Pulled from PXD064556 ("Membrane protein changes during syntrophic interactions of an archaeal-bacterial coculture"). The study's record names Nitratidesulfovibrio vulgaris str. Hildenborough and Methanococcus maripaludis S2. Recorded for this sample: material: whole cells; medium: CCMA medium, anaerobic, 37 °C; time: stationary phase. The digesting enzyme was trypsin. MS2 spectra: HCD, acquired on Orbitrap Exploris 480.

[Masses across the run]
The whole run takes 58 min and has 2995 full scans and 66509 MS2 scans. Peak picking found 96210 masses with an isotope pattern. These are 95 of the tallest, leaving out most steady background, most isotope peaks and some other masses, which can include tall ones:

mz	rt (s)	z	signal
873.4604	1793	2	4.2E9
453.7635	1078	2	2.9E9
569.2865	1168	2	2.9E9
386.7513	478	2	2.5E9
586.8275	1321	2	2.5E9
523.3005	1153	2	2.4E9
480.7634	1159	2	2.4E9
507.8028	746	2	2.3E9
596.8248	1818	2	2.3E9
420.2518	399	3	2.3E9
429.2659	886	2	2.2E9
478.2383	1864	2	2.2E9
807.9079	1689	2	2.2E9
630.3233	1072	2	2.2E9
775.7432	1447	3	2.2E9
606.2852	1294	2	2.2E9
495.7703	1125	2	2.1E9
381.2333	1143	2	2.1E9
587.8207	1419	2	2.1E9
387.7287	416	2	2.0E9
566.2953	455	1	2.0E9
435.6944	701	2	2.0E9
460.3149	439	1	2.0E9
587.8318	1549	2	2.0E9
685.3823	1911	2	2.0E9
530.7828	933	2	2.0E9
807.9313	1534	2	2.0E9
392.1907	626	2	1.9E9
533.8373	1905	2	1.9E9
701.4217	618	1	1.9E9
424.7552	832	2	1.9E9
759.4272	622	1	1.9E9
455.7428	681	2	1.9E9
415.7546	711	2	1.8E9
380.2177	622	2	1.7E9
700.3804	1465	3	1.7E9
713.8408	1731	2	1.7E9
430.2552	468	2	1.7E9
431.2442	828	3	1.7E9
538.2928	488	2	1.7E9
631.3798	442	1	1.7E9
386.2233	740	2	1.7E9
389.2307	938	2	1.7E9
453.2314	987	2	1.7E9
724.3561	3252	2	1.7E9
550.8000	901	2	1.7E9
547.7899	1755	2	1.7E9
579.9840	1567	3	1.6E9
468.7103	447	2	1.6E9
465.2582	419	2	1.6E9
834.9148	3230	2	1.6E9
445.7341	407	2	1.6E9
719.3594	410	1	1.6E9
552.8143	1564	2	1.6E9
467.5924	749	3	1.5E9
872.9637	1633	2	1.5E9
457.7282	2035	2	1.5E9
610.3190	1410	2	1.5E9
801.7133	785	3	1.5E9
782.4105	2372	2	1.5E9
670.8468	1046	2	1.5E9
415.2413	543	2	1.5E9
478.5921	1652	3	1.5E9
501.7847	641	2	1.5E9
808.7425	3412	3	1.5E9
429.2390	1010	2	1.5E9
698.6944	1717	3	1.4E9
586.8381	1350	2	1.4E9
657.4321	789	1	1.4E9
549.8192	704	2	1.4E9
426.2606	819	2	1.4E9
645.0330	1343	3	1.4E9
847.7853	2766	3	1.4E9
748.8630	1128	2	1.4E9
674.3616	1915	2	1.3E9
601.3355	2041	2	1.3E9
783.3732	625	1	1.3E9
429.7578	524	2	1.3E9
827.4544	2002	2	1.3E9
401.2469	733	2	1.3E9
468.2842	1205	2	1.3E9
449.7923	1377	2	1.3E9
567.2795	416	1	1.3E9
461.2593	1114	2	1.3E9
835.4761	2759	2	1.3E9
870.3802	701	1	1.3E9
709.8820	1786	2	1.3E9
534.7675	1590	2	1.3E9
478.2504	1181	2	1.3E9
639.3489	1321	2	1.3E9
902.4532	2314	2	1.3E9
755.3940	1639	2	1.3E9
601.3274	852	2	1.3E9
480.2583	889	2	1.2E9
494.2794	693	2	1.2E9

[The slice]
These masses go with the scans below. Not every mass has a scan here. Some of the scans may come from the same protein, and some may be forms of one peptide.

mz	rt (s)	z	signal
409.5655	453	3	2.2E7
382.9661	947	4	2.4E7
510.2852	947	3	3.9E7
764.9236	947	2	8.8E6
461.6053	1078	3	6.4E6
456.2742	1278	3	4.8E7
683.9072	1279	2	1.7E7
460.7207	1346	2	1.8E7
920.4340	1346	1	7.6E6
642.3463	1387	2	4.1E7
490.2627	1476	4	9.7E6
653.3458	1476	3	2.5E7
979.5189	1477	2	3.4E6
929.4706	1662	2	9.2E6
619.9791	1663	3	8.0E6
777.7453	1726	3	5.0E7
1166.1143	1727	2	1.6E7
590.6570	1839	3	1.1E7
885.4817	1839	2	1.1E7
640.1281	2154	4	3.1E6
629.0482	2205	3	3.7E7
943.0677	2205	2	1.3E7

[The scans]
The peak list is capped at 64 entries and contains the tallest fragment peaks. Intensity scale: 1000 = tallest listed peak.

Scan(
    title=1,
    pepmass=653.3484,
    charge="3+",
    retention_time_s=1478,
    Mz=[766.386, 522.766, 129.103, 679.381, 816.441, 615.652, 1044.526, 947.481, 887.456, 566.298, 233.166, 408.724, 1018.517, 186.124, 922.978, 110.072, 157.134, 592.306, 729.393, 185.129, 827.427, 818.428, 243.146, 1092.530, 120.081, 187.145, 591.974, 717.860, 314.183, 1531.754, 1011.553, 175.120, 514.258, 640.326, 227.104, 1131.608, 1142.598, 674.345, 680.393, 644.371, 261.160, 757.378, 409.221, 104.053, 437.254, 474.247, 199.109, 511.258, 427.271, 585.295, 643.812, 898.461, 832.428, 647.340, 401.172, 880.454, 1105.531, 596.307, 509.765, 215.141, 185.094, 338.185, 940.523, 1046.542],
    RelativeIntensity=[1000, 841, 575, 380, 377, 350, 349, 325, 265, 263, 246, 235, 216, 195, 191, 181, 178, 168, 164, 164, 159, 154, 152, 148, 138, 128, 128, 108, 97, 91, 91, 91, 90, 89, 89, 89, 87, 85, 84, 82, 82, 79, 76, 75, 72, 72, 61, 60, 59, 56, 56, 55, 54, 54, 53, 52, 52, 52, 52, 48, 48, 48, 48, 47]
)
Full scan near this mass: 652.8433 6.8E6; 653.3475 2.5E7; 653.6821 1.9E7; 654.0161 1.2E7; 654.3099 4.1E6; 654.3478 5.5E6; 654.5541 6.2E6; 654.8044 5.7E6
Ions assigned: [(175.120, "y1 +R"), (338.185, "y2 +Y"), (437.254, "y3 +V"), (566.298, "y4 +E"), (679.381, "y5 +L"), (816.441, "y6 +H"), (408.724, "y6^2"), (947.481, "y7 +M"), (474.247, "y7^2"), (1018.517, "y8 +A"), (509.765, "y8^2"), (1131.608, "y9 +L"), (674.345, "y11^2 +SE"), (717.860, "y12^2 +S"), (1531.754, "y13 +P"), (766.386, "y13^2"), (887.456, "y16^2 +GGK"), (591.974, "y16^3"), (922.978, "y17^2 +A"), (615.652, "y17^3"), (185.129, "b2 +IA"), (427.271, "b5 +GGK"), (827.427, "b9"), (940.523, "b10 +L"), (1011.553, "b11 +A"), (1142.598, "b12 +M"), (640.326, "b13^2 +H"), (757.378, "y13-H2O^2"), (157.134, "a2"), (647.340, "precursor-H2O^3"), (185.094, "internal-PS"), (186.124, "internal-GK"), (243.146, "internal-GGK"), (314.183, "internal-AGGK"), (401.172, "internal-PSSE"), (585.295, "internal-PSSELA"), (104.053, "immonium M"), (110.072, "immonium H"), (592.306, "y16^3 M+1")]
Proposed peptides:
1. IAGGKPSSELAMHLEVYR, 99%
From: TsaA-like domain-containing protein (DVU_0158, Q72FQ5, Nitratidesulfovibrio vulgaris)

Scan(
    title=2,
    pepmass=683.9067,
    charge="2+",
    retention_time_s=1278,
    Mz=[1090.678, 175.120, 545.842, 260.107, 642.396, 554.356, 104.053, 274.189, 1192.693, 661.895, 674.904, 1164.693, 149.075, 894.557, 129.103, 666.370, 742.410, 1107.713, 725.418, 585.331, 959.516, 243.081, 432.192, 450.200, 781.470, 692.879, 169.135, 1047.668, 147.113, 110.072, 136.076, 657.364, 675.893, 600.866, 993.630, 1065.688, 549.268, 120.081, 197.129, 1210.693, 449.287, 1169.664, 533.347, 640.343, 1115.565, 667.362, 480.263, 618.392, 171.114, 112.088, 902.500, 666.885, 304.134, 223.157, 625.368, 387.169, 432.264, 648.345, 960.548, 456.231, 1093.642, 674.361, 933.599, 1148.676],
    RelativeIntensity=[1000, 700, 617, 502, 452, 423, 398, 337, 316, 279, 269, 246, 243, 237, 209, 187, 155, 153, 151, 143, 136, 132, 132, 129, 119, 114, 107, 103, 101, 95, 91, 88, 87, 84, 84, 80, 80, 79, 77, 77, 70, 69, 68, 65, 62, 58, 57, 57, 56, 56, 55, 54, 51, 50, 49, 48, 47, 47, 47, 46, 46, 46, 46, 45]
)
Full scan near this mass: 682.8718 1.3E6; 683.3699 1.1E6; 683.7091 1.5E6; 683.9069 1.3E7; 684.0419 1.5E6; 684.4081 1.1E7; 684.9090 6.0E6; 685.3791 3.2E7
Ions assigned: [(175.120, "y1 +R"), (274.189, "y2 +V"), (432.264, "y4 +GT"), (642.396, "y6 +PI"), (1107.713, "y10"), (554.356, "y10^2"), (618.392, "y11^2 +Q"), (260.107, "b2 +MQ"), (456.231, "b4 +PV"), (725.418, "b6 +LR"), (1192.693, "b11"), (625.368, "y6-NH3"), (781.470, "y7-NH3"), (894.557, "y8-NH3"), (993.630, "y9-NH3"), (1090.678, "y10-NH3"), (545.842, "y10-NH3^2"), (243.081, "b2-NH3"), (1164.693, "a11"), (674.904, "precursor-H2O^2"), (169.135, "internal-PV-CO"), (171.114, "internal-IG"), (197.129, "internal-PV"), (104.053, "immonium M"), (112.088, "immonium R-NH3")]
Proposed peptides:
1. MQPVLRPIGTVR, 99%
From: TsaA-like domain-containing protein (DVU_0158, Q72FQ5, Nitratidesulfovibrio vulgaris)

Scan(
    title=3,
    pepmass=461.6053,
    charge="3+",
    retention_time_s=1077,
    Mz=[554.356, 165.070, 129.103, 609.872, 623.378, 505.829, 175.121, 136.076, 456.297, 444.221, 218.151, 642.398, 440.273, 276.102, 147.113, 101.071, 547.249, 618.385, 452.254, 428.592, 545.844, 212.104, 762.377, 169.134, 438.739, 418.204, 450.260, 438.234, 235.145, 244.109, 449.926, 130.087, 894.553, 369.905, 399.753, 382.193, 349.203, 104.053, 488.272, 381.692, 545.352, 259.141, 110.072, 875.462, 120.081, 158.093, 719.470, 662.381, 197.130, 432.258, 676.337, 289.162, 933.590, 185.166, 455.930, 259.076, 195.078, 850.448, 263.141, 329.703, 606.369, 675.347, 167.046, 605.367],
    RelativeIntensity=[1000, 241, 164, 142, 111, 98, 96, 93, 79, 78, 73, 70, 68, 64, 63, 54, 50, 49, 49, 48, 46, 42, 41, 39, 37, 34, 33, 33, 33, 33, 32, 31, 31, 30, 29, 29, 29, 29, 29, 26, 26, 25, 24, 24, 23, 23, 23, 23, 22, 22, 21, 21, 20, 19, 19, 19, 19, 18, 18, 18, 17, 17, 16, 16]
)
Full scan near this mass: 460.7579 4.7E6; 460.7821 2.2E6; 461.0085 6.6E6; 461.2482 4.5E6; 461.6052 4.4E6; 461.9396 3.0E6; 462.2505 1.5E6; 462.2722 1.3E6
Against scan 2, the neutral mass is about 16.00 Da heavier. Recurring here: that scan's y1, y4, y6, y10^2 and y11^2. Shifted by that mass: that scan's b2 to 276.102.
Ions assigned: [(175.121, "y1 +R"), (432.258, "y4 +GTV"), (642.398, "y6 +PI"), (399.753, "y7^2 +R"), (456.297, "y8^2 +L"), (505.829, "y9^2 +V"), (554.356, "y10^2 +P"), (369.905, "y10^3"), (618.385, "y11^2 +Q"), (276.102, "b2 +M(+15.99)Q"), (158.093, "y1-NH3"), (894.553, "y8-NH3"), (545.352, "y10-H2O^2"), (545.844, "y10-NH3^2"), (609.872, "y11-NH3^2"), (212.104, "b2-CH4SO"), (259.076, "b2-NH3"), (440.273, "precursor-CH4SO^3"), (455.930, "precursor-NH3^3"), (169.134, "internal-PV-CO"), (197.130, "internal-PV"), (101.071, "immonium Q"), (104.053, "immonium M")]
Proposed peptides:
1. M(+15.99)QPVLRPIGTVR, 99%
From: TsaA-like domain-containing protein (DVU_0158, Q72FQ5, Nitratidesulfovibrio vulgaris)
Likely co-fragmented peptide: KFKAEVYVLSKEEGGR, charge 4, m/z 460.76; its peaks: y3 289.162, y4 418.204, y5 547.249, y6 675.347, y7 762.377, y8 875.462

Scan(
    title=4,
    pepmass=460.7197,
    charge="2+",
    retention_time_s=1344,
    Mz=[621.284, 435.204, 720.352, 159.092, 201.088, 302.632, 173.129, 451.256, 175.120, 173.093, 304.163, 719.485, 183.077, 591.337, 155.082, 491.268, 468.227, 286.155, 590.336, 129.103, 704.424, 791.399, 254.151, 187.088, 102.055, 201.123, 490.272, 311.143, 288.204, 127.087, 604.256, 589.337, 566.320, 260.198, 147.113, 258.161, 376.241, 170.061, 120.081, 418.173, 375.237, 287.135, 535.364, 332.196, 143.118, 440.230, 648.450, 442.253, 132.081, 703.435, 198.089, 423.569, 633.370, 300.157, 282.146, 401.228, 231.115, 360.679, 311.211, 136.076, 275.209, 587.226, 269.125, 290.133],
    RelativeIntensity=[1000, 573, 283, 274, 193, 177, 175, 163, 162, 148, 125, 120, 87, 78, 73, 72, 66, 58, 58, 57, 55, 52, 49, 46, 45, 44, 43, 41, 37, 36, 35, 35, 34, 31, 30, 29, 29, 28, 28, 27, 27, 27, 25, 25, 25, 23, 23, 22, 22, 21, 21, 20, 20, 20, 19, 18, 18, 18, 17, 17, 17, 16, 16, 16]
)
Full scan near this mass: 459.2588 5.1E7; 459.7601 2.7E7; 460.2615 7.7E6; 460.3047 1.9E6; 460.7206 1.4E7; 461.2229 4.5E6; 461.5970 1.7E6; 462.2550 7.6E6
Ions assigned: [(175.120, "y1 +R"), (304.163, "y2 +E"), (435.204, "y3 +M"), (621.284, "y4 +W"), (311.143, "y4^2"), (720.352, "y5 +V"), (360.679, "y5^2"), (201.088, "b2 +EA"), (300.157, "b3 +V"), (286.155, "y2-H2O"), (287.135, "y2-NH3"), (418.173, "y3-NH3"), (604.256, "y4-NH3"), (302.632, "y4-NH3^2"), (183.077, "b2-H2O"), (282.146, "b3-H2O"), (468.227, "b4-H2O"), (102.055, "a1"), (173.093, "a2"), (159.092, "immonium W")]
Proposed peptides:
1. EAVWMER, 99%
From: TsaA-like domain-containing protein (DVU_0158, Q72FQ5, Nitratidesulfovibrio vulgaris)

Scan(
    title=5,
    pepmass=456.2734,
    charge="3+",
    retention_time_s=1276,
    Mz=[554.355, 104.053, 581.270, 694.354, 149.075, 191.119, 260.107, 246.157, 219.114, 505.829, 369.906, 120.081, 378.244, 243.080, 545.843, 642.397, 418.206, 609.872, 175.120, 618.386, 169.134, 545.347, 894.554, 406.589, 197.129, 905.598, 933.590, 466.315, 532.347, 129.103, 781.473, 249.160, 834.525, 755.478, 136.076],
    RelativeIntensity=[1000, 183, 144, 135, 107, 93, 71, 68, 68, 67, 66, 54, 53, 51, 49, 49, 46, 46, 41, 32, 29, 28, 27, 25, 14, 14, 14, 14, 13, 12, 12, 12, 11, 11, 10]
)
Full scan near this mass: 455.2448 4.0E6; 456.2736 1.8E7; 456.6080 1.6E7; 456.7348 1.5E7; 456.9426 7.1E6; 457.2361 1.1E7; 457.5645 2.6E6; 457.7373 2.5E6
Same neutral mass as scan 2, at another charge and at about the same time. Shared peaks include that scan's b2, y1, y6, y10^2 and y11^2.
Ions assigned: [(175.120, "y1 +R"), (545.347, "y5"), (642.397, "y6 +P"), (505.829, "y9^2 +VLR"), (554.355, "y10^2 +P"), (369.906, "y10^3"), (618.386, "y11^2 +Q"), (260.107, "b2 +MQ"), (781.473, "y7-NH3"), (894.554, "y8-NH3"), (545.843, "y10-NH3^2"), (609.872, "y11-NH3^2"), (243.080, "b2-NH3"), (169.134, "internal-PV-CO"), (197.129, "internal-PV"), (466.315, "internal-PVLR"), (104.053, "immonium M")]
Proposed peptides:
1. MQPVLRPIGTVR, 99%
From: TsaA-like domain-containing protein (DVU_0158, Q72FQ5, Nitratidesulfovibrio vulgaris)

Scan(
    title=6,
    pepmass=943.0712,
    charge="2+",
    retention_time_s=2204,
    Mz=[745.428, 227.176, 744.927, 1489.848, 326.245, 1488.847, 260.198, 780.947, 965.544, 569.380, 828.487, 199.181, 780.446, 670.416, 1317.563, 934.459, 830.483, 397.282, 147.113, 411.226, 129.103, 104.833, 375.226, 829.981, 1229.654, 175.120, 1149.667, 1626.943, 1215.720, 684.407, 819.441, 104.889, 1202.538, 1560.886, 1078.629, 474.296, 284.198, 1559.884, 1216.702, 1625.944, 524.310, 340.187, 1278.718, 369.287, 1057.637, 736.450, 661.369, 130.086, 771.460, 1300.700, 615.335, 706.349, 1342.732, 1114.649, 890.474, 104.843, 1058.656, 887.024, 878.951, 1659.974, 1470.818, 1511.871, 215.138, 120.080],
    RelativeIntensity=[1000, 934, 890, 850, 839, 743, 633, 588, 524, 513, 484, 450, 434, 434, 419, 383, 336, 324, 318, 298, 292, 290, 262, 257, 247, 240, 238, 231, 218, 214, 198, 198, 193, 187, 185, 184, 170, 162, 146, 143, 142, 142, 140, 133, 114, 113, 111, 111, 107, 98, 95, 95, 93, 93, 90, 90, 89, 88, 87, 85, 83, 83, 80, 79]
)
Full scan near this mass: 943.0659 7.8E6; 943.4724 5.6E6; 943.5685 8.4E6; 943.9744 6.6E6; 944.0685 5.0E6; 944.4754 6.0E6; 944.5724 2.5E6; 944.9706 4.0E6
Ions assigned: [(147.113, "y1 +K"), (260.198, "y2 +I"), (375.226, "y3 +D"), (474.296, "y4 +V"), (670.416, "y6 +PV"), (771.460, "y7 +T"), (828.487, "y8 +G"), (965.544, "y9 +H"), (1078.629, "y10 +L"), (1149.667, "y11 +A"), (1278.718, "y12 +E"), (1488.847, "y14 +PL"), (744.927, "y14^2"), (1559.884, "y15 +A"), (780.446, "y15^2"), (829.981, "y16^2 +V"), (227.176, "b2 +LL"), (326.245, "b3 +V"), (397.282, "b4 +A"), (1057.637, "b10"), (1215.720, "b12 +GT"), (1625.944, "b16"), (129.103, "y1-H2O"), (130.086, "y1-NH3"), (199.181, "a2"), (369.287, "a4"), (284.198, "internal-LVA"), (340.187, "internal-PLE"), (411.226, "internal-APLE"), (524.310, "internal-PLEAL"), (661.369, "internal-PLEALH"), (745.428, "y14^2 M+1"), (780.947, "y15^2 M+1"), (830.483, "y16^2 M+1"), (1489.848, "y14 M+1"), (1560.886, "y15 M+1"), (1626.943, "b16 M+1")]
Proposed peptides:
1. LLVAPLEALHGTPVVDIK, 99%
From: TsaA-like domain-containing protein (DVU_0158, Q72FQ5, Nitratidesulfovibrio vulgaris)

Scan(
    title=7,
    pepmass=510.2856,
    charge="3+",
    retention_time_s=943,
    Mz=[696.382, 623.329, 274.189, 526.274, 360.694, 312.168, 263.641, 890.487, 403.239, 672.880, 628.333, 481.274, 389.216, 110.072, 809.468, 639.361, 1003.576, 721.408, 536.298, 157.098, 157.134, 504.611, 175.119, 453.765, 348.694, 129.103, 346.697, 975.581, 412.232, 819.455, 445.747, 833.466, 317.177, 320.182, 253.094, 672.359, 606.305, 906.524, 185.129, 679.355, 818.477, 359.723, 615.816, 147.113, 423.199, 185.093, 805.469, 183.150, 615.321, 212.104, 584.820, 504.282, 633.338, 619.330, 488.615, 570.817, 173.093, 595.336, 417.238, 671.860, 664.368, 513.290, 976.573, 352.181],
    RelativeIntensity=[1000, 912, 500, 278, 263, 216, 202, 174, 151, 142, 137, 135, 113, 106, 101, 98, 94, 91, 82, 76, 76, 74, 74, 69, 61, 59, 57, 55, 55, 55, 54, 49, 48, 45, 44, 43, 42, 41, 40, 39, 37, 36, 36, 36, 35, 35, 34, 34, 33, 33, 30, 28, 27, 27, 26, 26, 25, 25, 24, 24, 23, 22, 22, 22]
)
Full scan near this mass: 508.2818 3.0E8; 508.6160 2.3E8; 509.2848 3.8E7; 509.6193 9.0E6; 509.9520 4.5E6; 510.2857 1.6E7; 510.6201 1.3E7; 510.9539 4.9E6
Ions assigned: [(175.119, "y1 +R"), (274.189, "y2 +V"), (389.216, "y3 +D"), (526.274, "y4 +H"), (263.641, "y4^2"), (639.361, "y5 +L"), (320.182, "y5^2"), (696.382, "y6 +G"), (348.694, "y6^2"), (809.468, "y7 +L"), (906.524, "y8 +P"), (453.765, "y8^2"), (672.880, "y12^2"), (721.408, "y13^2 +P"), (481.274, "y13^3"), (185.093, "b2 +SP"), (412.232, "b4 +AR"), (623.329, "b6 +PN"), (312.168, "b6^2"), (360.694, "b7^2 +P"), (833.466, "b8 +L"), (417.238, "b8^2"), (890.487, "b9 +G"), (445.747, "b9^2"), (1003.576, "b10 +L"), (570.817, "b11^2 +H"), (628.333, "b12^2 +D"), (679.355, "y6-NH3"), (664.368, "y12-NH3^2"), (606.305, "b6-NH3"), (352.181, "b7-NH3^2"), (619.330, "b12-H2O^2"), (157.098, "a2"), (595.336, "a6"), (805.469, "a8"), (975.581, "a10"), (504.282, "precursor-H2O^3"), (504.611, "precursor-NH3^3"), (212.104, "internal-PN"), (253.094, "internal-HD"), (423.199, "internal-GLHD"), (536.298, "internal-PARPN"), (633.338, "internal-PLGLHD"), (110.072, "immonium H")]
Proposed peptides:
1. SPARPNPLGLHDVR, 99%
From: TsaA-like domain-containing protein (DVU_0158, Q72FQ5, Nitratidesulfovibrio vulgaris)

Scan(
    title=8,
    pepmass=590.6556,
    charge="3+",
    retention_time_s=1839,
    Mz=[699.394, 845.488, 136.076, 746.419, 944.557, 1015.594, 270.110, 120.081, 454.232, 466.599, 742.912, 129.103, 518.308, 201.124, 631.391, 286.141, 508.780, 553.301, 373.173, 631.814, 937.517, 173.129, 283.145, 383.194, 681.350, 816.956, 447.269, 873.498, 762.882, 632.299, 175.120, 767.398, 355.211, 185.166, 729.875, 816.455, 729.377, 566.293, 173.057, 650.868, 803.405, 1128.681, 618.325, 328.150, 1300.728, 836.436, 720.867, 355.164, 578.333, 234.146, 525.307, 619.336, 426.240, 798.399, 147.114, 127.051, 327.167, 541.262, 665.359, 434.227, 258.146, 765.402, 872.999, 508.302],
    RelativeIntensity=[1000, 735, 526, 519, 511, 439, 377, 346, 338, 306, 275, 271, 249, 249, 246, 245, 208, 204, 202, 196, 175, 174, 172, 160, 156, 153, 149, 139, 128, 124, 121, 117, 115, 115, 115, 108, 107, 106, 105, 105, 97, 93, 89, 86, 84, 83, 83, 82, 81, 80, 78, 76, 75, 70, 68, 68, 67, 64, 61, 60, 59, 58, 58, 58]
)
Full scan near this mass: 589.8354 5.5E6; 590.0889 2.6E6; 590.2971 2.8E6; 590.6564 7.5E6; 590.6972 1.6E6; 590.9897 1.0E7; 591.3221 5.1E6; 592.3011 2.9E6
Ions assigned: [(175.120, "y1 +R"), (447.269, "y4 +SGK"), (518.308, "y5 +A"), (631.391, "y6 +I"), (746.419, "y7 +D"), (845.488, "y8 +V"), (944.557, "y9 +V"), (1015.594, "y10 +A"), (508.302, "y10^2"), (1128.681, "y11 +L"), (1300.728, "y13 +GD"), (650.868, "y13^2"), (699.394, "y14^2 +P"), (742.912, "y15^2 +S"), (173.057, "b2 +GD"), (286.141, "b3 +L"), (373.173, "b4 +S"), (355.164, "b4-H2O"), (258.146, "a3"), (173.129, "internal-LS-CO"), (201.124, "internal-LS"), (270.110, "internal-PGD"), (383.194, "internal-PGDL"), (454.232, "internal-PGDLA"), (553.301, "internal-PGDLAV")]
Proposed peptides:
1. GDLSPGDLAVVDIASGKR, 99%
From: TsaA-like domain-containing protein (DVU_0158, Q72FQ5, Nitratidesulfovibrio vulgaris)

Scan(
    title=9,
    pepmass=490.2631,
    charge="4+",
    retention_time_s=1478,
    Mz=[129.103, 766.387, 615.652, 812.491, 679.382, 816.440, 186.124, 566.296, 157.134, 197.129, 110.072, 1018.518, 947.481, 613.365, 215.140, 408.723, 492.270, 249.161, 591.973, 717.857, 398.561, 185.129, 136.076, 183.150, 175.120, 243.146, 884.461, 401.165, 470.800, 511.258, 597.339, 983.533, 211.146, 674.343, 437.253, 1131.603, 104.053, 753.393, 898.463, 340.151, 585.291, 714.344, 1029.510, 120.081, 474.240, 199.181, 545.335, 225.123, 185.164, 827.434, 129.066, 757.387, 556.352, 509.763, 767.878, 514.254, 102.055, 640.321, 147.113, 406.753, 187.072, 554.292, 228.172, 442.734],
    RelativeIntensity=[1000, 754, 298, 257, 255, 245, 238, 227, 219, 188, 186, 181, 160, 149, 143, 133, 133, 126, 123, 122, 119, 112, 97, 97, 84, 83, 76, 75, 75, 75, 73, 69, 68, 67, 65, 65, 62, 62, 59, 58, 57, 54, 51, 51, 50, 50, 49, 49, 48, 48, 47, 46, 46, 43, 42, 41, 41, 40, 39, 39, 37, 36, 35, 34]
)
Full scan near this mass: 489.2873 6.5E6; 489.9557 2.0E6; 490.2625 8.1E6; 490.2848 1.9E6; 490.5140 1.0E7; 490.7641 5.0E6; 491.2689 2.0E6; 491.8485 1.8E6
Same neutral mass as scan 1, in a different charge state and at about the same time. Shared peaks include that scan's y8, y8^2, y9, y11^2, y12^2, y13^2, y16^3 and y17^3.
Ions assigned: [(175.120, "y1 +R"), (437.253, "y3 +VY"), (566.296, "y4 +E"), (679.382, "y5 +L"), (816.440, "y6 +H"), (408.723, "y6^2"), (947.481, "y7 +M"), (474.240, "y7^2"), (1018.518, "y8 +A"), (509.763, "y8^2"), (1131.603, "y9 +L"), (674.343, "y11^2 +SE"), (717.857, "y12^2 +S"), (766.387, "y13^2 +P"), (511.258, "y13^3"), (591.973, "y16^3 +GGK"), (615.652, "y17^3 +A"), (185.129, "b2 +IA"), (827.434, "b9"), (757.387, "y13-H2O^2"), (157.134, "a2"), (129.066, "internal-AG"), (186.124, "internal-GK"), (243.146, "internal-GGK"), (514.254, "internal-PSSEL"), (585.291, "internal-PSSELA"), (102.055, "immonium E"), (104.053, "immonium M"), (110.072, "immonium H"), (136.076, "immonium Y")]
Proposed peptides:
1. IAGGKPSSELAMHLEVYR, 99%
From: TsaA-like domain-containing protein (DVU_0158, Q72FQ5, Nitratidesulfovibrio vulgaris)

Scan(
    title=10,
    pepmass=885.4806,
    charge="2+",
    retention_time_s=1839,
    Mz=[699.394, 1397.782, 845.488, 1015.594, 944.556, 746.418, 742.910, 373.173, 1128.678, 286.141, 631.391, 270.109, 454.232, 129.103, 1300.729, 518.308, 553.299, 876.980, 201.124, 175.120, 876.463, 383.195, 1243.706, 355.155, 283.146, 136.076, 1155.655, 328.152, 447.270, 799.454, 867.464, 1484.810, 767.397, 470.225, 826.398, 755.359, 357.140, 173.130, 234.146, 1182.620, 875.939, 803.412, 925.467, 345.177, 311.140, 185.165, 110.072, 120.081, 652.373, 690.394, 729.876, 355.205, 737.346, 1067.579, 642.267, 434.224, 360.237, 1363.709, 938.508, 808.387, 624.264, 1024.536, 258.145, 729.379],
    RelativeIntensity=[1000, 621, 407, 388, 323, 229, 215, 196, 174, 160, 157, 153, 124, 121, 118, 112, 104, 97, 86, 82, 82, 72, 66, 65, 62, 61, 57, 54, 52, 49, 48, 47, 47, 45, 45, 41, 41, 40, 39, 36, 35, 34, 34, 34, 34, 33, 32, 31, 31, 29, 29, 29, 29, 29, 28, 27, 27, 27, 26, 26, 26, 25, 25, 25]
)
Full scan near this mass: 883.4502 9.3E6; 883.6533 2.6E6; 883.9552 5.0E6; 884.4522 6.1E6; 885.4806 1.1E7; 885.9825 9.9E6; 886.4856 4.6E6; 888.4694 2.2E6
Same neutral mass as scan 8, in a different charge state and at about the same time. The peaks in common include scan 8's y7, y8, y9, y10, y11, y13, y14^2 and y15^2.
Ions assigned: [(175.120, "y1 +R"), (360.237, "y3 +GK"), (447.270, "y4 +S"), (518.308, "y5 +A"), (631.391, "y6 +I"), (746.418, "y7 +D"), (845.488, "y8 +V"), (944.556, "y9 +V"), (1015.594, "y10 +A"), (1128.678, "y11 +L"), (1243.706, "y12 +D"), (1300.729, "y13 +G"), (1397.782, "y14 +P"), (699.394, "y14^2"), (1484.810, "y15 +S"), (742.910, "y15^2"), (799.454, "y16^2 +L"), (286.141, "b3 +GDL"), (373.173, "b4 +S"), (470.225, "b5 +P"), (755.359, "b8 +GDL"), (826.398, "b9 +A"), (925.467, "b10 +V"), (1024.536, "b11 +V"), (690.394, "y14-H2O^2"), (624.264, "b7-H2O"), (737.346, "b8-H2O"), (808.387, "b9-H2O"), (258.145, "a3"), (345.177, "a4"), (173.130, "internal-LS-CO"), (201.124, "internal-LS"), (270.109, "internal-PGD"), (357.140, "internal-SPGD"), (383.195, "internal-PGDL"), (454.232, "internal-PGDLA"), (553.299, "internal-PGDLAV")]
Proposed peptides:
1. GDLSPGDLAVVDIASGKR, 99%
From: TsaA-like domain-containing protein (DVU_0158, Q72FQ5, Nitratidesulfovibrio vulgaris)

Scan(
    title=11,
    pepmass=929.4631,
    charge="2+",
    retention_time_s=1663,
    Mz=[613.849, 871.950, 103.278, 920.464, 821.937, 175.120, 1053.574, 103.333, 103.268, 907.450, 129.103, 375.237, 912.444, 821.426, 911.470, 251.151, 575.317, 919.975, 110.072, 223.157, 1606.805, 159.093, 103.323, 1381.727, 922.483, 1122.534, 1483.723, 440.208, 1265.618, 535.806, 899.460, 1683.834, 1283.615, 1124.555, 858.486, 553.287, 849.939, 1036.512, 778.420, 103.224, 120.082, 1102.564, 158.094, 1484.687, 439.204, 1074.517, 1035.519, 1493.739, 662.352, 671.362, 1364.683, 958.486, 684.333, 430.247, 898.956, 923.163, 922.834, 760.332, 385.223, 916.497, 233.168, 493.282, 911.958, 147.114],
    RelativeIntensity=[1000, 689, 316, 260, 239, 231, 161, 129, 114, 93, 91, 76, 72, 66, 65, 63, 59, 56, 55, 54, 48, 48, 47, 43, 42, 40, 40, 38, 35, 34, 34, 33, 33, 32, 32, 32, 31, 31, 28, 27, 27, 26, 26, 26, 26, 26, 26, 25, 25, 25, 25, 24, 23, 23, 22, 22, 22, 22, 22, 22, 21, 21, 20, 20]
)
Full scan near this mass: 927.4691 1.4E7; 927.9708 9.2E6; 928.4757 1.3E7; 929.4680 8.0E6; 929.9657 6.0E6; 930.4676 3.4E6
Ions assigned: [(175.120, "y1 +R"), (375.237, "y3 +TV"), (575.317, "y5 +AE"), (535.806, "y9^2"), (613.849, "y11^2 +GV"), (671.362, "y12^2 +D"), (821.426, "y15^2 +GWG"), (871.950, "y16^2 +T"), (1283.615, "b12"), (158.094, "y1-NH3"), (1053.574, "y9-NH3"), (662.352, "y12-H2O^2"), (920.464, "precursor-H2O^2"), (159.093, "immonium W")]
Proposed peptides:
1. DTGWGDGVPLREAETVR, 99%
From: TsaA-like domain-containing protein (DVU_0158, Q72FQ5, Nitratidesulfovibrio vulgaris)

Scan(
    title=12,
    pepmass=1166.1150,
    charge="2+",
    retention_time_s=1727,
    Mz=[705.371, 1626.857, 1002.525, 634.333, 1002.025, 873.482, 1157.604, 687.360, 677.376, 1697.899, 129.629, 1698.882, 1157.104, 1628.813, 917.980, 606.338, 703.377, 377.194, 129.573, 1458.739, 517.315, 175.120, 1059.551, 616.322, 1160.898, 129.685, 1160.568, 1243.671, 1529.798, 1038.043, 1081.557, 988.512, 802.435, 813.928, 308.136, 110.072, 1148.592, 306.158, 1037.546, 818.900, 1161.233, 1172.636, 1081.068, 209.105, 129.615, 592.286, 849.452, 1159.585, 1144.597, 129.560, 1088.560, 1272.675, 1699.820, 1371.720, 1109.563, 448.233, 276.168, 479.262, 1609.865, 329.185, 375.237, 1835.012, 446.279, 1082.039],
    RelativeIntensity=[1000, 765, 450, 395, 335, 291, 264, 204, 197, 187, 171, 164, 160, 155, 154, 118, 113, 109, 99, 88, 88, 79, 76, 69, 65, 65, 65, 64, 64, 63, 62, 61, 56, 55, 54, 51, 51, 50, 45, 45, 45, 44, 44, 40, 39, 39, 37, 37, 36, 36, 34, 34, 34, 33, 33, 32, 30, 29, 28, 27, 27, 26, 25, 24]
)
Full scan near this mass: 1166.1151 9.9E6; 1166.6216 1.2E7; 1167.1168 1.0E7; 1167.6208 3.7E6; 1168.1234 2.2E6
Ions assigned: [(175.120, "y1 +R"), (276.168, "y2 +T"), (375.237, "y3 +V"), (446.279, "y4 +A"), (517.315, "y5 +A"), (703.377, "y7 +GE"), (873.482, "y9 +AV"), (988.512, "y10 +D"), (1059.551, "y11 +A"), (1172.636, "y12 +L"), (1243.671, "y13 +A"), (1371.720, "y14 +Q"), (1626.857, "y17 +PGT"), (813.928, "y17^2"), (1697.899, "y18 +A"), (849.452, "y18^2"), (917.980, "y19^2 +H"), (1002.025, "y21^2 +PA"), (1037.546, "y22^2 +A"), (1081.068, "y23^2 +S"), (1109.563, "y24^2 +G"), (329.185, "b4"), (634.333, "b7 +PAH"), (705.371, "b8 +A"), (802.435, "b9 +P"), (1088.560, "b12 +GTQ"), (1159.585, "b13 +A"), (1272.675, "b14 +L"), (1458.739, "b16 +AD"), (1529.798, "b17 +A"), (479.262, "b6-H2O"), (616.322, "b7-H2O"), (687.360, "b8-H2O"), (606.338, "a7"), (677.376, "a8"), (1157.104, "precursor-H2O^2"), (1157.604, "precursor-NH3^2"), (209.105, "internal-AH"), (306.158, "internal-PAH"), (377.194, "internal-APAH"), (110.072, "immonium H"), (1002.525, "y21^2 M+1"), (1038.043, "y22^2 M+1")]
Proposed peptides:
1. LGSAPAHAPGTQALADAVGEAAVTR, 99%
From: TsaA-like domain-containing protein (DVU_0158, Q72FQ5, Nitratidesulfovibrio vulgaris)

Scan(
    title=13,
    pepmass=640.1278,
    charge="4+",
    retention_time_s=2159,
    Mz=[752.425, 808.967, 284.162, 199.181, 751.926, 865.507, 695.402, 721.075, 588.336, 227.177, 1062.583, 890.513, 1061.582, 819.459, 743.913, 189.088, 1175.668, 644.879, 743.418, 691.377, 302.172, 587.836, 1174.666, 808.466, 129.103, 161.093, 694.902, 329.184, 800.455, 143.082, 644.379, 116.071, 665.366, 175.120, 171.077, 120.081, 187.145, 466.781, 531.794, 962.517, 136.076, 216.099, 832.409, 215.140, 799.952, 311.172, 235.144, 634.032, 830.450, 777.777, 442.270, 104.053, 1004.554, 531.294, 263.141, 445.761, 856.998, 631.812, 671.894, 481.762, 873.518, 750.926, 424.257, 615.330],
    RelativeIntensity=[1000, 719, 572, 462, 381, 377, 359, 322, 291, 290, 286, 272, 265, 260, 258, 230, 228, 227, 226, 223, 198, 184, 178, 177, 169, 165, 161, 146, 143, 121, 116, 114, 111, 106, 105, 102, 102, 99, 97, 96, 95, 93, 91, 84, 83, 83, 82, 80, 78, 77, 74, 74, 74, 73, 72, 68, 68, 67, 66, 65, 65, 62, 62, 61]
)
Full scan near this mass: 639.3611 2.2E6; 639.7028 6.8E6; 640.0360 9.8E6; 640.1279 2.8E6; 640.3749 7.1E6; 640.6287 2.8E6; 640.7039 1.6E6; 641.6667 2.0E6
Ions assigned: [(175.120, "y1 +R"), (691.377, "y6"), (466.781, "y8^2 +IK"), (671.894, "y12^2"), (750.926, "y14^2 +GT"), (721.075, "y20^3"), (777.777, "y22^3 +VA"), (227.177, "b2 +LL"), (199.181, "a2"), (311.172, "internal-LSQ-H2O"), (329.184, "internal-LSQ")]
Proposed peptides:
1. LLVAPLEALHGTPVVDIKTSLSQR, 90%
From: TsaA-like domain-containing protein (DVU_0158, Q72FQ5, Nitratidesulfovibrio vulgaris)
Likely co-fragmented peptide: STLLNTILGNPKYEVVR, charge 3, m/z 639.70; its peaks: b2 189.088, b3 302.172, y5 665.366, y7 890.513, y8 1004.554, y9 1061.582, y10 1174.666

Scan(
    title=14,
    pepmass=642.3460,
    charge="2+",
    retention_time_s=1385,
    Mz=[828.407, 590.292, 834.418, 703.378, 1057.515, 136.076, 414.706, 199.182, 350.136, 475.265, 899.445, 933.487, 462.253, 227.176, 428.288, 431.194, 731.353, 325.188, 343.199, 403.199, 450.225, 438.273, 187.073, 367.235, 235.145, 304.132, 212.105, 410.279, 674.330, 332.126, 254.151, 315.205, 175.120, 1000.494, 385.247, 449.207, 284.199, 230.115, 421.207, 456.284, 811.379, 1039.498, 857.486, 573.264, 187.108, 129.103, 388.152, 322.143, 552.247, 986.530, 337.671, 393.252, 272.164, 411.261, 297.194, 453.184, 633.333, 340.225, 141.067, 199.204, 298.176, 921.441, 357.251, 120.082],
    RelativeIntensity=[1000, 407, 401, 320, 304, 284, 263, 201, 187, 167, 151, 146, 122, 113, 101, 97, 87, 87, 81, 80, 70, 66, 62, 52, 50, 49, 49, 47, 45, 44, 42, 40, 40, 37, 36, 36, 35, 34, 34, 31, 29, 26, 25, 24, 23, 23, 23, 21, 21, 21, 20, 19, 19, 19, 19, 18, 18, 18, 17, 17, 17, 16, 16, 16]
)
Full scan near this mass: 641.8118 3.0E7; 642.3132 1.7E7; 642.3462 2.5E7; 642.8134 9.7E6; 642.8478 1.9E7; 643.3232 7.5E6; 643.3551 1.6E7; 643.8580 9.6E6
Ions assigned: [(175.120, "y1 +R"), (462.253, "y4 +GMV"), (674.330, "y6 +PD"), (337.671, "y6^2"), (731.353, "y7 +G"), (828.407, "y8 +P"), (414.706, "y8^2"), (899.445, "y9 +A"), (450.225, "y9^2"), (1000.494, "y10 +T"), (1057.515, "y11 +G"), (227.176, "b2 +LL"), (284.199, "b3 +G"), (385.247, "b4 +T"), (456.284, "b5 +A"), (811.379, "y8-NH3"), (1039.498, "y11-H2O"), (367.235, "b4-H2O"), (438.273, "b5-H2O"), (199.182, "a2"), (357.251, "a4"), (428.288, "a5"), (633.333, "precursor-H2O^2"), (212.105, "internal-GTA-H2O"), (230.115, "internal-GTA"), (254.151, "internal-LGT-H2O"), (272.164, "internal-LGT"), (343.199, "internal-LGTA")]
Proposed peptides:
1. LLGTAPGPDGMVR, 99%
From: TsaA-like domain-containing protein (DVU_0158, Q72FQ5, Nitratidesulfovibrio vulgaris)

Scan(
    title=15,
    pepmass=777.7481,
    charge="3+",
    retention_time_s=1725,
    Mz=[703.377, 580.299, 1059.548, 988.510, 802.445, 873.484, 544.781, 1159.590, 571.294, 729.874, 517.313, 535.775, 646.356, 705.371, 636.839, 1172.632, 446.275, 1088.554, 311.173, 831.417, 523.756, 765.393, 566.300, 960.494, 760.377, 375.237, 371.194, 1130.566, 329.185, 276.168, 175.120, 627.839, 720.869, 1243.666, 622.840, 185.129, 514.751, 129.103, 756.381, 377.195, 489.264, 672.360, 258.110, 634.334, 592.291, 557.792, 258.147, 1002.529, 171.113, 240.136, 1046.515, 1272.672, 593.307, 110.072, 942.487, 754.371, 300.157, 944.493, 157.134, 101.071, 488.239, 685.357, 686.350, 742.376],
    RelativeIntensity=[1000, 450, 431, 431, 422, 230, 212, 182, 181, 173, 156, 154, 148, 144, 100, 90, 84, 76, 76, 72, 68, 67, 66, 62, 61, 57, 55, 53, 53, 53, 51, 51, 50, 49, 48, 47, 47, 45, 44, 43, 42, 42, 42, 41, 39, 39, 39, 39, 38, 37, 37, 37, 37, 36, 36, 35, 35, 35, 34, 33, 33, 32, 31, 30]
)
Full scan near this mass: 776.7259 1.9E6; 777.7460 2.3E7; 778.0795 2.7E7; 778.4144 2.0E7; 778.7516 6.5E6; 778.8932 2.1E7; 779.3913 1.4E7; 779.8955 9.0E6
Same neutral mass as scan 12, at another charge and at about the same time. Recurring here: that scan's y4, y5, y7, y9, y10, y11, y12 and y13.
Ions assigned: [(175.120, "y1 +R"), (276.168, "y2 +T"), (375.237, "y3 +V"), (446.275, "y4 +A"), (517.313, "y5 +A"), (646.356, "y6 +E"), (703.377, "y7 +G"), (802.445, "y8 +V"), (873.484, "y9 +A"), (988.510, "y10 +D"), (1059.548, "y11 +A"), (1172.632, "y12 +L"), (1243.666, "y13 +A"), (171.113, "b2 +LG"), (258.147, "b3 +S"), (329.185, "b4 +A"), (634.334, "b7 +PAH"), (705.371, "b8 +A"), (960.494, "b11 +PGT"), (1088.554, "b12 +Q"), (544.781, "b12^2"), (1159.590, "b13 +A"), (580.299, "b13^2"), (1272.672, "b14 +L"), (636.839, "b14^2"), (672.360, "b15^2 +A"), (729.874, "b16^2 +D"), (765.393, "b17^2 +A"), (686.350, "y7-NH3"), (944.493, "y20-H2O^2"), (240.136, "b3-H2O"), (311.173, "b4-H2O"), (942.487, "b11-H2O"), (535.775, "b12-H2O^2"), (571.294, "b13-H2O^2"), (627.839, "b14-H2O^2"), (720.869, "b16-H2O^2"), (756.381, "b17-H2O^2"), (157.134, "internal-AL-CO"), (185.129, "internal-AL"), (258.110, "internal-ADA"), (300.157, "internal-LAD"), (371.194, "internal-ALAD"), (377.195, "internal-APAH"), (101.071, "immonium Q"), (110.072, "immonium H")]
Proposed peptides:
1. LGSAPAHAPGTQALADAVGEAAVTR, 99%
From: TsaA-like domain-containing protein (DVU_0158, Q72FQ5, Nitratidesulfovibrio vulgaris)

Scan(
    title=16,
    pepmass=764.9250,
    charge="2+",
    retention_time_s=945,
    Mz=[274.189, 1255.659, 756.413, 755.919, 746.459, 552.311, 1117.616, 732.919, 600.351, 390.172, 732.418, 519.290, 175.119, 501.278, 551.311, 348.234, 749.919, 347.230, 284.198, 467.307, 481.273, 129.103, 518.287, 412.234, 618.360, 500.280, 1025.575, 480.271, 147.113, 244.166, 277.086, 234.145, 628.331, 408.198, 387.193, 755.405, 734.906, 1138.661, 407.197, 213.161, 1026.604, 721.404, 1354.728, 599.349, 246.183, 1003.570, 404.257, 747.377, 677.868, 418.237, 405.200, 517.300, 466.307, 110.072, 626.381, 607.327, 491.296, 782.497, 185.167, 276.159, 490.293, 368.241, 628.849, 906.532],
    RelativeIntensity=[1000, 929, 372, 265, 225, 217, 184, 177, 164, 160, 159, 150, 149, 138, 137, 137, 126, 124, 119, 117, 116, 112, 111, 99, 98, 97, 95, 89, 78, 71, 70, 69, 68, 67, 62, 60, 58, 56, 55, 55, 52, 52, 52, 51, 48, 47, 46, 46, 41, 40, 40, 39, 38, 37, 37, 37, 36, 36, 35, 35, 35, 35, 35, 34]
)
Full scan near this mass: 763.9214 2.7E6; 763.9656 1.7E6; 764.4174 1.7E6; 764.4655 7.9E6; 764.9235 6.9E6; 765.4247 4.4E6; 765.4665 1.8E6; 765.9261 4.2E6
Same neutral mass as scan 7, at another charge and at about the same time. The peaks in common include scan 7's b4, b10, b12^2, y1, y2 and y13^2.
Ions assigned: [(175.119, "y1 +R"), (274.189, "y2 +V"), (1117.616, "y10"), (721.404, "y13^2 +PAR"), (412.234, "b4"), (1003.570, "b10"), (1255.659, "b12 +HD"), (628.331, "b12^2"), (1354.728, "b13 +V"), (677.868, "b13^2"), (628.849, "y11-NH3^2"), (755.919, "precursor-H2O^2"), (756.413, "precursor-NH3^2"), (284.198, "internal-LGL"), (110.072, "immonium H")]
Proposed peptides:
1. SPARPNPLGLHDVR, 90%
From: TsaA-like domain-containing protein (DVU_0158, Q72FQ5, Nitratidesulfovibrio vulgaris)

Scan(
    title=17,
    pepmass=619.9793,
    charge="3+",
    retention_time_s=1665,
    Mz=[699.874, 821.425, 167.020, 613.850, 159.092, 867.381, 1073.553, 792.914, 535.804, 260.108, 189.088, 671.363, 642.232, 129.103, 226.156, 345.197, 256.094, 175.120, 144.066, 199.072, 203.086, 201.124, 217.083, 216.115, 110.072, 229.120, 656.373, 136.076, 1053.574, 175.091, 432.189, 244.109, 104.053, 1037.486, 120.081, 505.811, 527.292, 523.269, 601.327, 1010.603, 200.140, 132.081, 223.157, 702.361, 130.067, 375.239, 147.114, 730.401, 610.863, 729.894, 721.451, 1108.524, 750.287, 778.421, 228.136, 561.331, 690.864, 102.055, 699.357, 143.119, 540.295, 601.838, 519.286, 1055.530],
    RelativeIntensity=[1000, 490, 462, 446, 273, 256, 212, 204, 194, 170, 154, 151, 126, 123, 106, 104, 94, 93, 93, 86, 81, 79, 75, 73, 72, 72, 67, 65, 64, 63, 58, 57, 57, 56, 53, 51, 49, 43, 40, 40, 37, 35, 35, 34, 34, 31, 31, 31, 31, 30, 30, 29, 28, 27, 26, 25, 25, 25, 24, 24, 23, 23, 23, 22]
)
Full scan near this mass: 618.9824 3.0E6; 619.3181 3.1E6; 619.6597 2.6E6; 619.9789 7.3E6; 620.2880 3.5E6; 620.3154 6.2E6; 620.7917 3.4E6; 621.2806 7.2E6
The same neutral mass as scan 11, in a different charge state and at about the same time. The peaks in common include scan 11's y1, y3, y9^2, y11^2, y12^2 and y15^2.
Ions assigned: [(175.120, "y1 +R"), (375.239, "y3 +TV"), (535.804, "y9^2"), (613.850, "y11^2 +GV"), (671.363, "y12^2 +D"), (699.874, "y13^2 +G"), (792.914, "y14^2 +W"), (821.425, "y15^2 +G"), (217.083, "b2 +DT"), (1053.574, "y9-NH3"), (527.292, "y9-NH3^2"), (690.864, "y13-H2O^2"), (199.072, "b2-H2O"), (256.094, "b3-H2O"), (189.088, "a2"), (201.124, "internal-TV"), (216.115, "internal-GW-CO"), (244.109, "internal-GW"), (102.055, "immonium E"), (159.092, "immonium W")]
Proposed peptides:
1. DTGWGDGVPLREAETVR, 99%
From: TsaA-like domain-containing protein (DVU_0158, Q72FQ5, Nitratidesulfovibrio vulgaris)

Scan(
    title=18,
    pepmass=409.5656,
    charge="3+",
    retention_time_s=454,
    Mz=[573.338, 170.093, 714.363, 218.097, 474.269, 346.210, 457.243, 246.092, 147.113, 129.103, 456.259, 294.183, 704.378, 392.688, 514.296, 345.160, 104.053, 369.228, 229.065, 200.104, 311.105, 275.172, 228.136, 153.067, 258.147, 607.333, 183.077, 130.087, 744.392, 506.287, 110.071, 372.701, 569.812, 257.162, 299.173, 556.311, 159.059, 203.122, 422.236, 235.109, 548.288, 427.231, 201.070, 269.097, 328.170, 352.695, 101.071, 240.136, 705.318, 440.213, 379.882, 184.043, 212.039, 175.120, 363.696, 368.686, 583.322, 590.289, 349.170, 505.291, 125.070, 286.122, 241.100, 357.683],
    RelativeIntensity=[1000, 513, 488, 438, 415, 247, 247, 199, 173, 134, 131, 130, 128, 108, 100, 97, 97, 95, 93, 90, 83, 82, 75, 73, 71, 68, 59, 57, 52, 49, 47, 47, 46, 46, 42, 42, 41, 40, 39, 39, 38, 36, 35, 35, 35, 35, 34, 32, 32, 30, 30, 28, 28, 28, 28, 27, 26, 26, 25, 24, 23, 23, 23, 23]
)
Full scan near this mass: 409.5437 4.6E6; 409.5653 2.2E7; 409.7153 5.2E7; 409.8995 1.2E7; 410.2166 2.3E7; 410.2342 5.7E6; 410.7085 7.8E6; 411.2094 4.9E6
Ions assigned: [(175.120, "y1 +R"), (369.228, "y3 +PP"), (506.287, "y4 +H"), (607.333, "y5 +T"), (744.392, "y6 +H"), (372.701, "y6^2"), (422.236, "y7^2 +V"), (514.296, "y9^2 +AI"), (200.104, "b2 +AQ"), (363.696, "y6-H2O^2"), (505.291, "y9-H2O^2"), (569.812, "y10-NH3^2"), (183.077, "b2-NH3"), (704.378, "b7-NH3"), (352.695, "b7-NH3^2"), (101.071, "immonium Q"), (110.071, "immonium H")]
Proposed peptides:
1. AQAIVHTHPPR, 90%
From: TsaA-like domain-containing protein (DVU_0158, Q72FQ5, Nitratidesulfovibrio vulgaris)
Likely co-fragmented peptide: NMVQAQK, charge 2, m/z 409.72; its peaks: y1 147.113, b2 246.092, y2 275.172, b3 345.160, y3 346.210, y4 474.269, y5 573.338

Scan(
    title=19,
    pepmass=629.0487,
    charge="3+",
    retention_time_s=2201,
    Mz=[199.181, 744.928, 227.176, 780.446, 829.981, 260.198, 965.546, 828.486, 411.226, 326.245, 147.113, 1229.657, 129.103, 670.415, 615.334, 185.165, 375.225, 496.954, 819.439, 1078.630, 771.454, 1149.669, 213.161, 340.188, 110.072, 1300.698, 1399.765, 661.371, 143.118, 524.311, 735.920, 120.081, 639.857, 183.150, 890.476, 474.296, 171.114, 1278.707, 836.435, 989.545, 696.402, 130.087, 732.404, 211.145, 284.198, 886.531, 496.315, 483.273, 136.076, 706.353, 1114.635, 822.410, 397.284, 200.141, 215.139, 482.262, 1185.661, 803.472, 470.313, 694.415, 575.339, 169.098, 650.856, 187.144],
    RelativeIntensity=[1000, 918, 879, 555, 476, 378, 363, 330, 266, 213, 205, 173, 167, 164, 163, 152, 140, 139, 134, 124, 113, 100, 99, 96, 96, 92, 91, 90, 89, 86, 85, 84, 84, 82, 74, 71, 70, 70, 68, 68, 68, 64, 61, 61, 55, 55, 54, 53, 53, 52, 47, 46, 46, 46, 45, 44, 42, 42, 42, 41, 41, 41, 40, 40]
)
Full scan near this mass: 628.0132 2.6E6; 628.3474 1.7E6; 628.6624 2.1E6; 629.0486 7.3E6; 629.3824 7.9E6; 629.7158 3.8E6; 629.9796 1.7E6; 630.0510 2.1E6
The same neutral mass as scan 6, in a different charge state and at about the same time. Recurring here: scan 6's y8, y9, y10, y11, y12, y14^2, y15^2 and y16^2.
Ions assigned: [(147.113, "y1 +K"), (260.198, "y2 +I"), (375.225, "y3 +D"), (474.296, "y4 +V"), (670.415, "y6 +PV"), (828.486, "y8 +GT"), (965.546, "y9 +H"), (483.273, "y9^2"), (1078.630, "y10 +L"), (1149.669, "y11 +A"), (575.339, "y11^2"), (1278.707, "y12 +E"), (639.857, "y12^2"), (696.402, "y13^2 +L"), (744.928, "y14^2 +P"), (780.446, "y15^2 +A"), (829.981, "y16^2 +V"), (886.531, "y17^2 +L"), (227.176, "b2 +LL"), (326.245, "b3 +V"), (397.284, "b4 +A"), (129.103, "y1-H2O"), (130.087, "y1-NH3"), (735.920, "y14-H2O^2"), (199.181, "a2"), (143.118, "internal-VA-CO"), (169.098, "internal-AP"), (171.114, "internal-VA"), (183.150, "internal-PL-CO"), (185.165, "internal-LV-CO"), (211.145, "internal-PL"), (213.161, "internal-LV"), (284.198, "internal-LVA"), (340.188, "internal-PLE"), (411.226, "internal-APLE"), (524.311, "internal-PLEAL"), (661.371, "internal-PLEALH"), (110.072, "immonium H")]
Proposed peptides:
1. LLVAPLEALHGTPVVDIK, 99%
From: TsaA-like domain-containing protein (DVU_0158, Q72FQ5, Nitratidesulfovibrio vulgaris)

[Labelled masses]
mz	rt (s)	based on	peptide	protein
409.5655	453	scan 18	AQAIVHTHPPR	TsaA-like domain-containing protein (Q72FQ5)
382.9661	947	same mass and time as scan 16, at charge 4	SPARPNPLGLHDVR	TsaA-like domain-containing protein (Q72FQ5)
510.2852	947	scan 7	SPARPNPLGLHDVR	TsaA-like domain-containing protein (Q72FQ5)
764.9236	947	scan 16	SPARPNPLGLHDVR	TsaA-like domain-containing protein (Q72FQ5)
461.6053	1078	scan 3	M(+15.99)QPVLRPIGTVR	TsaA-like domain-containing protein (Q72FQ5)
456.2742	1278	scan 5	MQPVLRPIGTVR	TsaA-like domain-containing protein (Q72FQ5)
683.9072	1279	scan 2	MQPVLRPIGTVR	TsaA-like domain-containing protein (Q72FQ5)
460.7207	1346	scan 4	EAVWMER	TsaA-like domain-containing protein (Q72FQ5)
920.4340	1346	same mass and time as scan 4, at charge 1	EAVWMER	TsaA-like domain-containing protein (Q72FQ5)
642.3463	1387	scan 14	LLGTAPGPDGMVR	TsaA-like domain-containing protein (Q72FQ5)
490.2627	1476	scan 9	IAGGKPSSELAMHLEVYR	TsaA-like domain-containing protein (Q72FQ5)
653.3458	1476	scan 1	IAGGKPSSELAMHLEVYR	TsaA-like domain-containing protein (Q72FQ5)
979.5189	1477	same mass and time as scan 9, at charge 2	IAGGKPSSELAMHLEVYR	TsaA-like domain-containing protein (Q72FQ5)
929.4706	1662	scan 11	DTGWGDGVPLREAETVR	TsaA-like domain-containing protein (Q72FQ5)
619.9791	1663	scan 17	DTGWGDGVPLREAETVR	TsaA-like domain-containing protein (Q72FQ5)
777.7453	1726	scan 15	LGSAPAHAPGTQALADAVGEAAVTR	TsaA-like domain-containing protein (Q72FQ5)
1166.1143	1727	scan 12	LGSAPAHAPGTQALADAVGEAAVTR	TsaA-like domain-containing protein (Q72FQ5)
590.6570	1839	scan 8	GDLSPGDLAVVDIASGKR	TsaA-like domain-containing protein (Q72FQ5)
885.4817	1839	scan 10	GDLSPGDLAVVDIASGKR	TsaA-like domain-containing protein (Q72FQ5)
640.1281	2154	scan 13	LLVAPLEALHGTPVVDIKTSLSQR	TsaA-like domain-containing protein (Q72FQ5)
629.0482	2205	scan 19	LLVAPLEALHGTPVVDIK	TsaA-like domain-containing protein (Q72FQ5)
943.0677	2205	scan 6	LLVAPLEALHGTPVVDIK	TsaA-like domain-containing protein (Q72FQ5)

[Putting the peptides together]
- Scans 1, 2, 3, 4, 5, 6, 7, 8, 9, 10, 11, 12, 13, 14, 15, 16, 17, 18 and 19: 11 peptides of TsaA-like domain-containing protein (DVU_0158, Q72FQ5, Nitratidesulfovibrio vulgaris). These scans cover residues 1-12, 87-137, 139-155, 192-227, 232-242 and 270-301 of its 332 residues.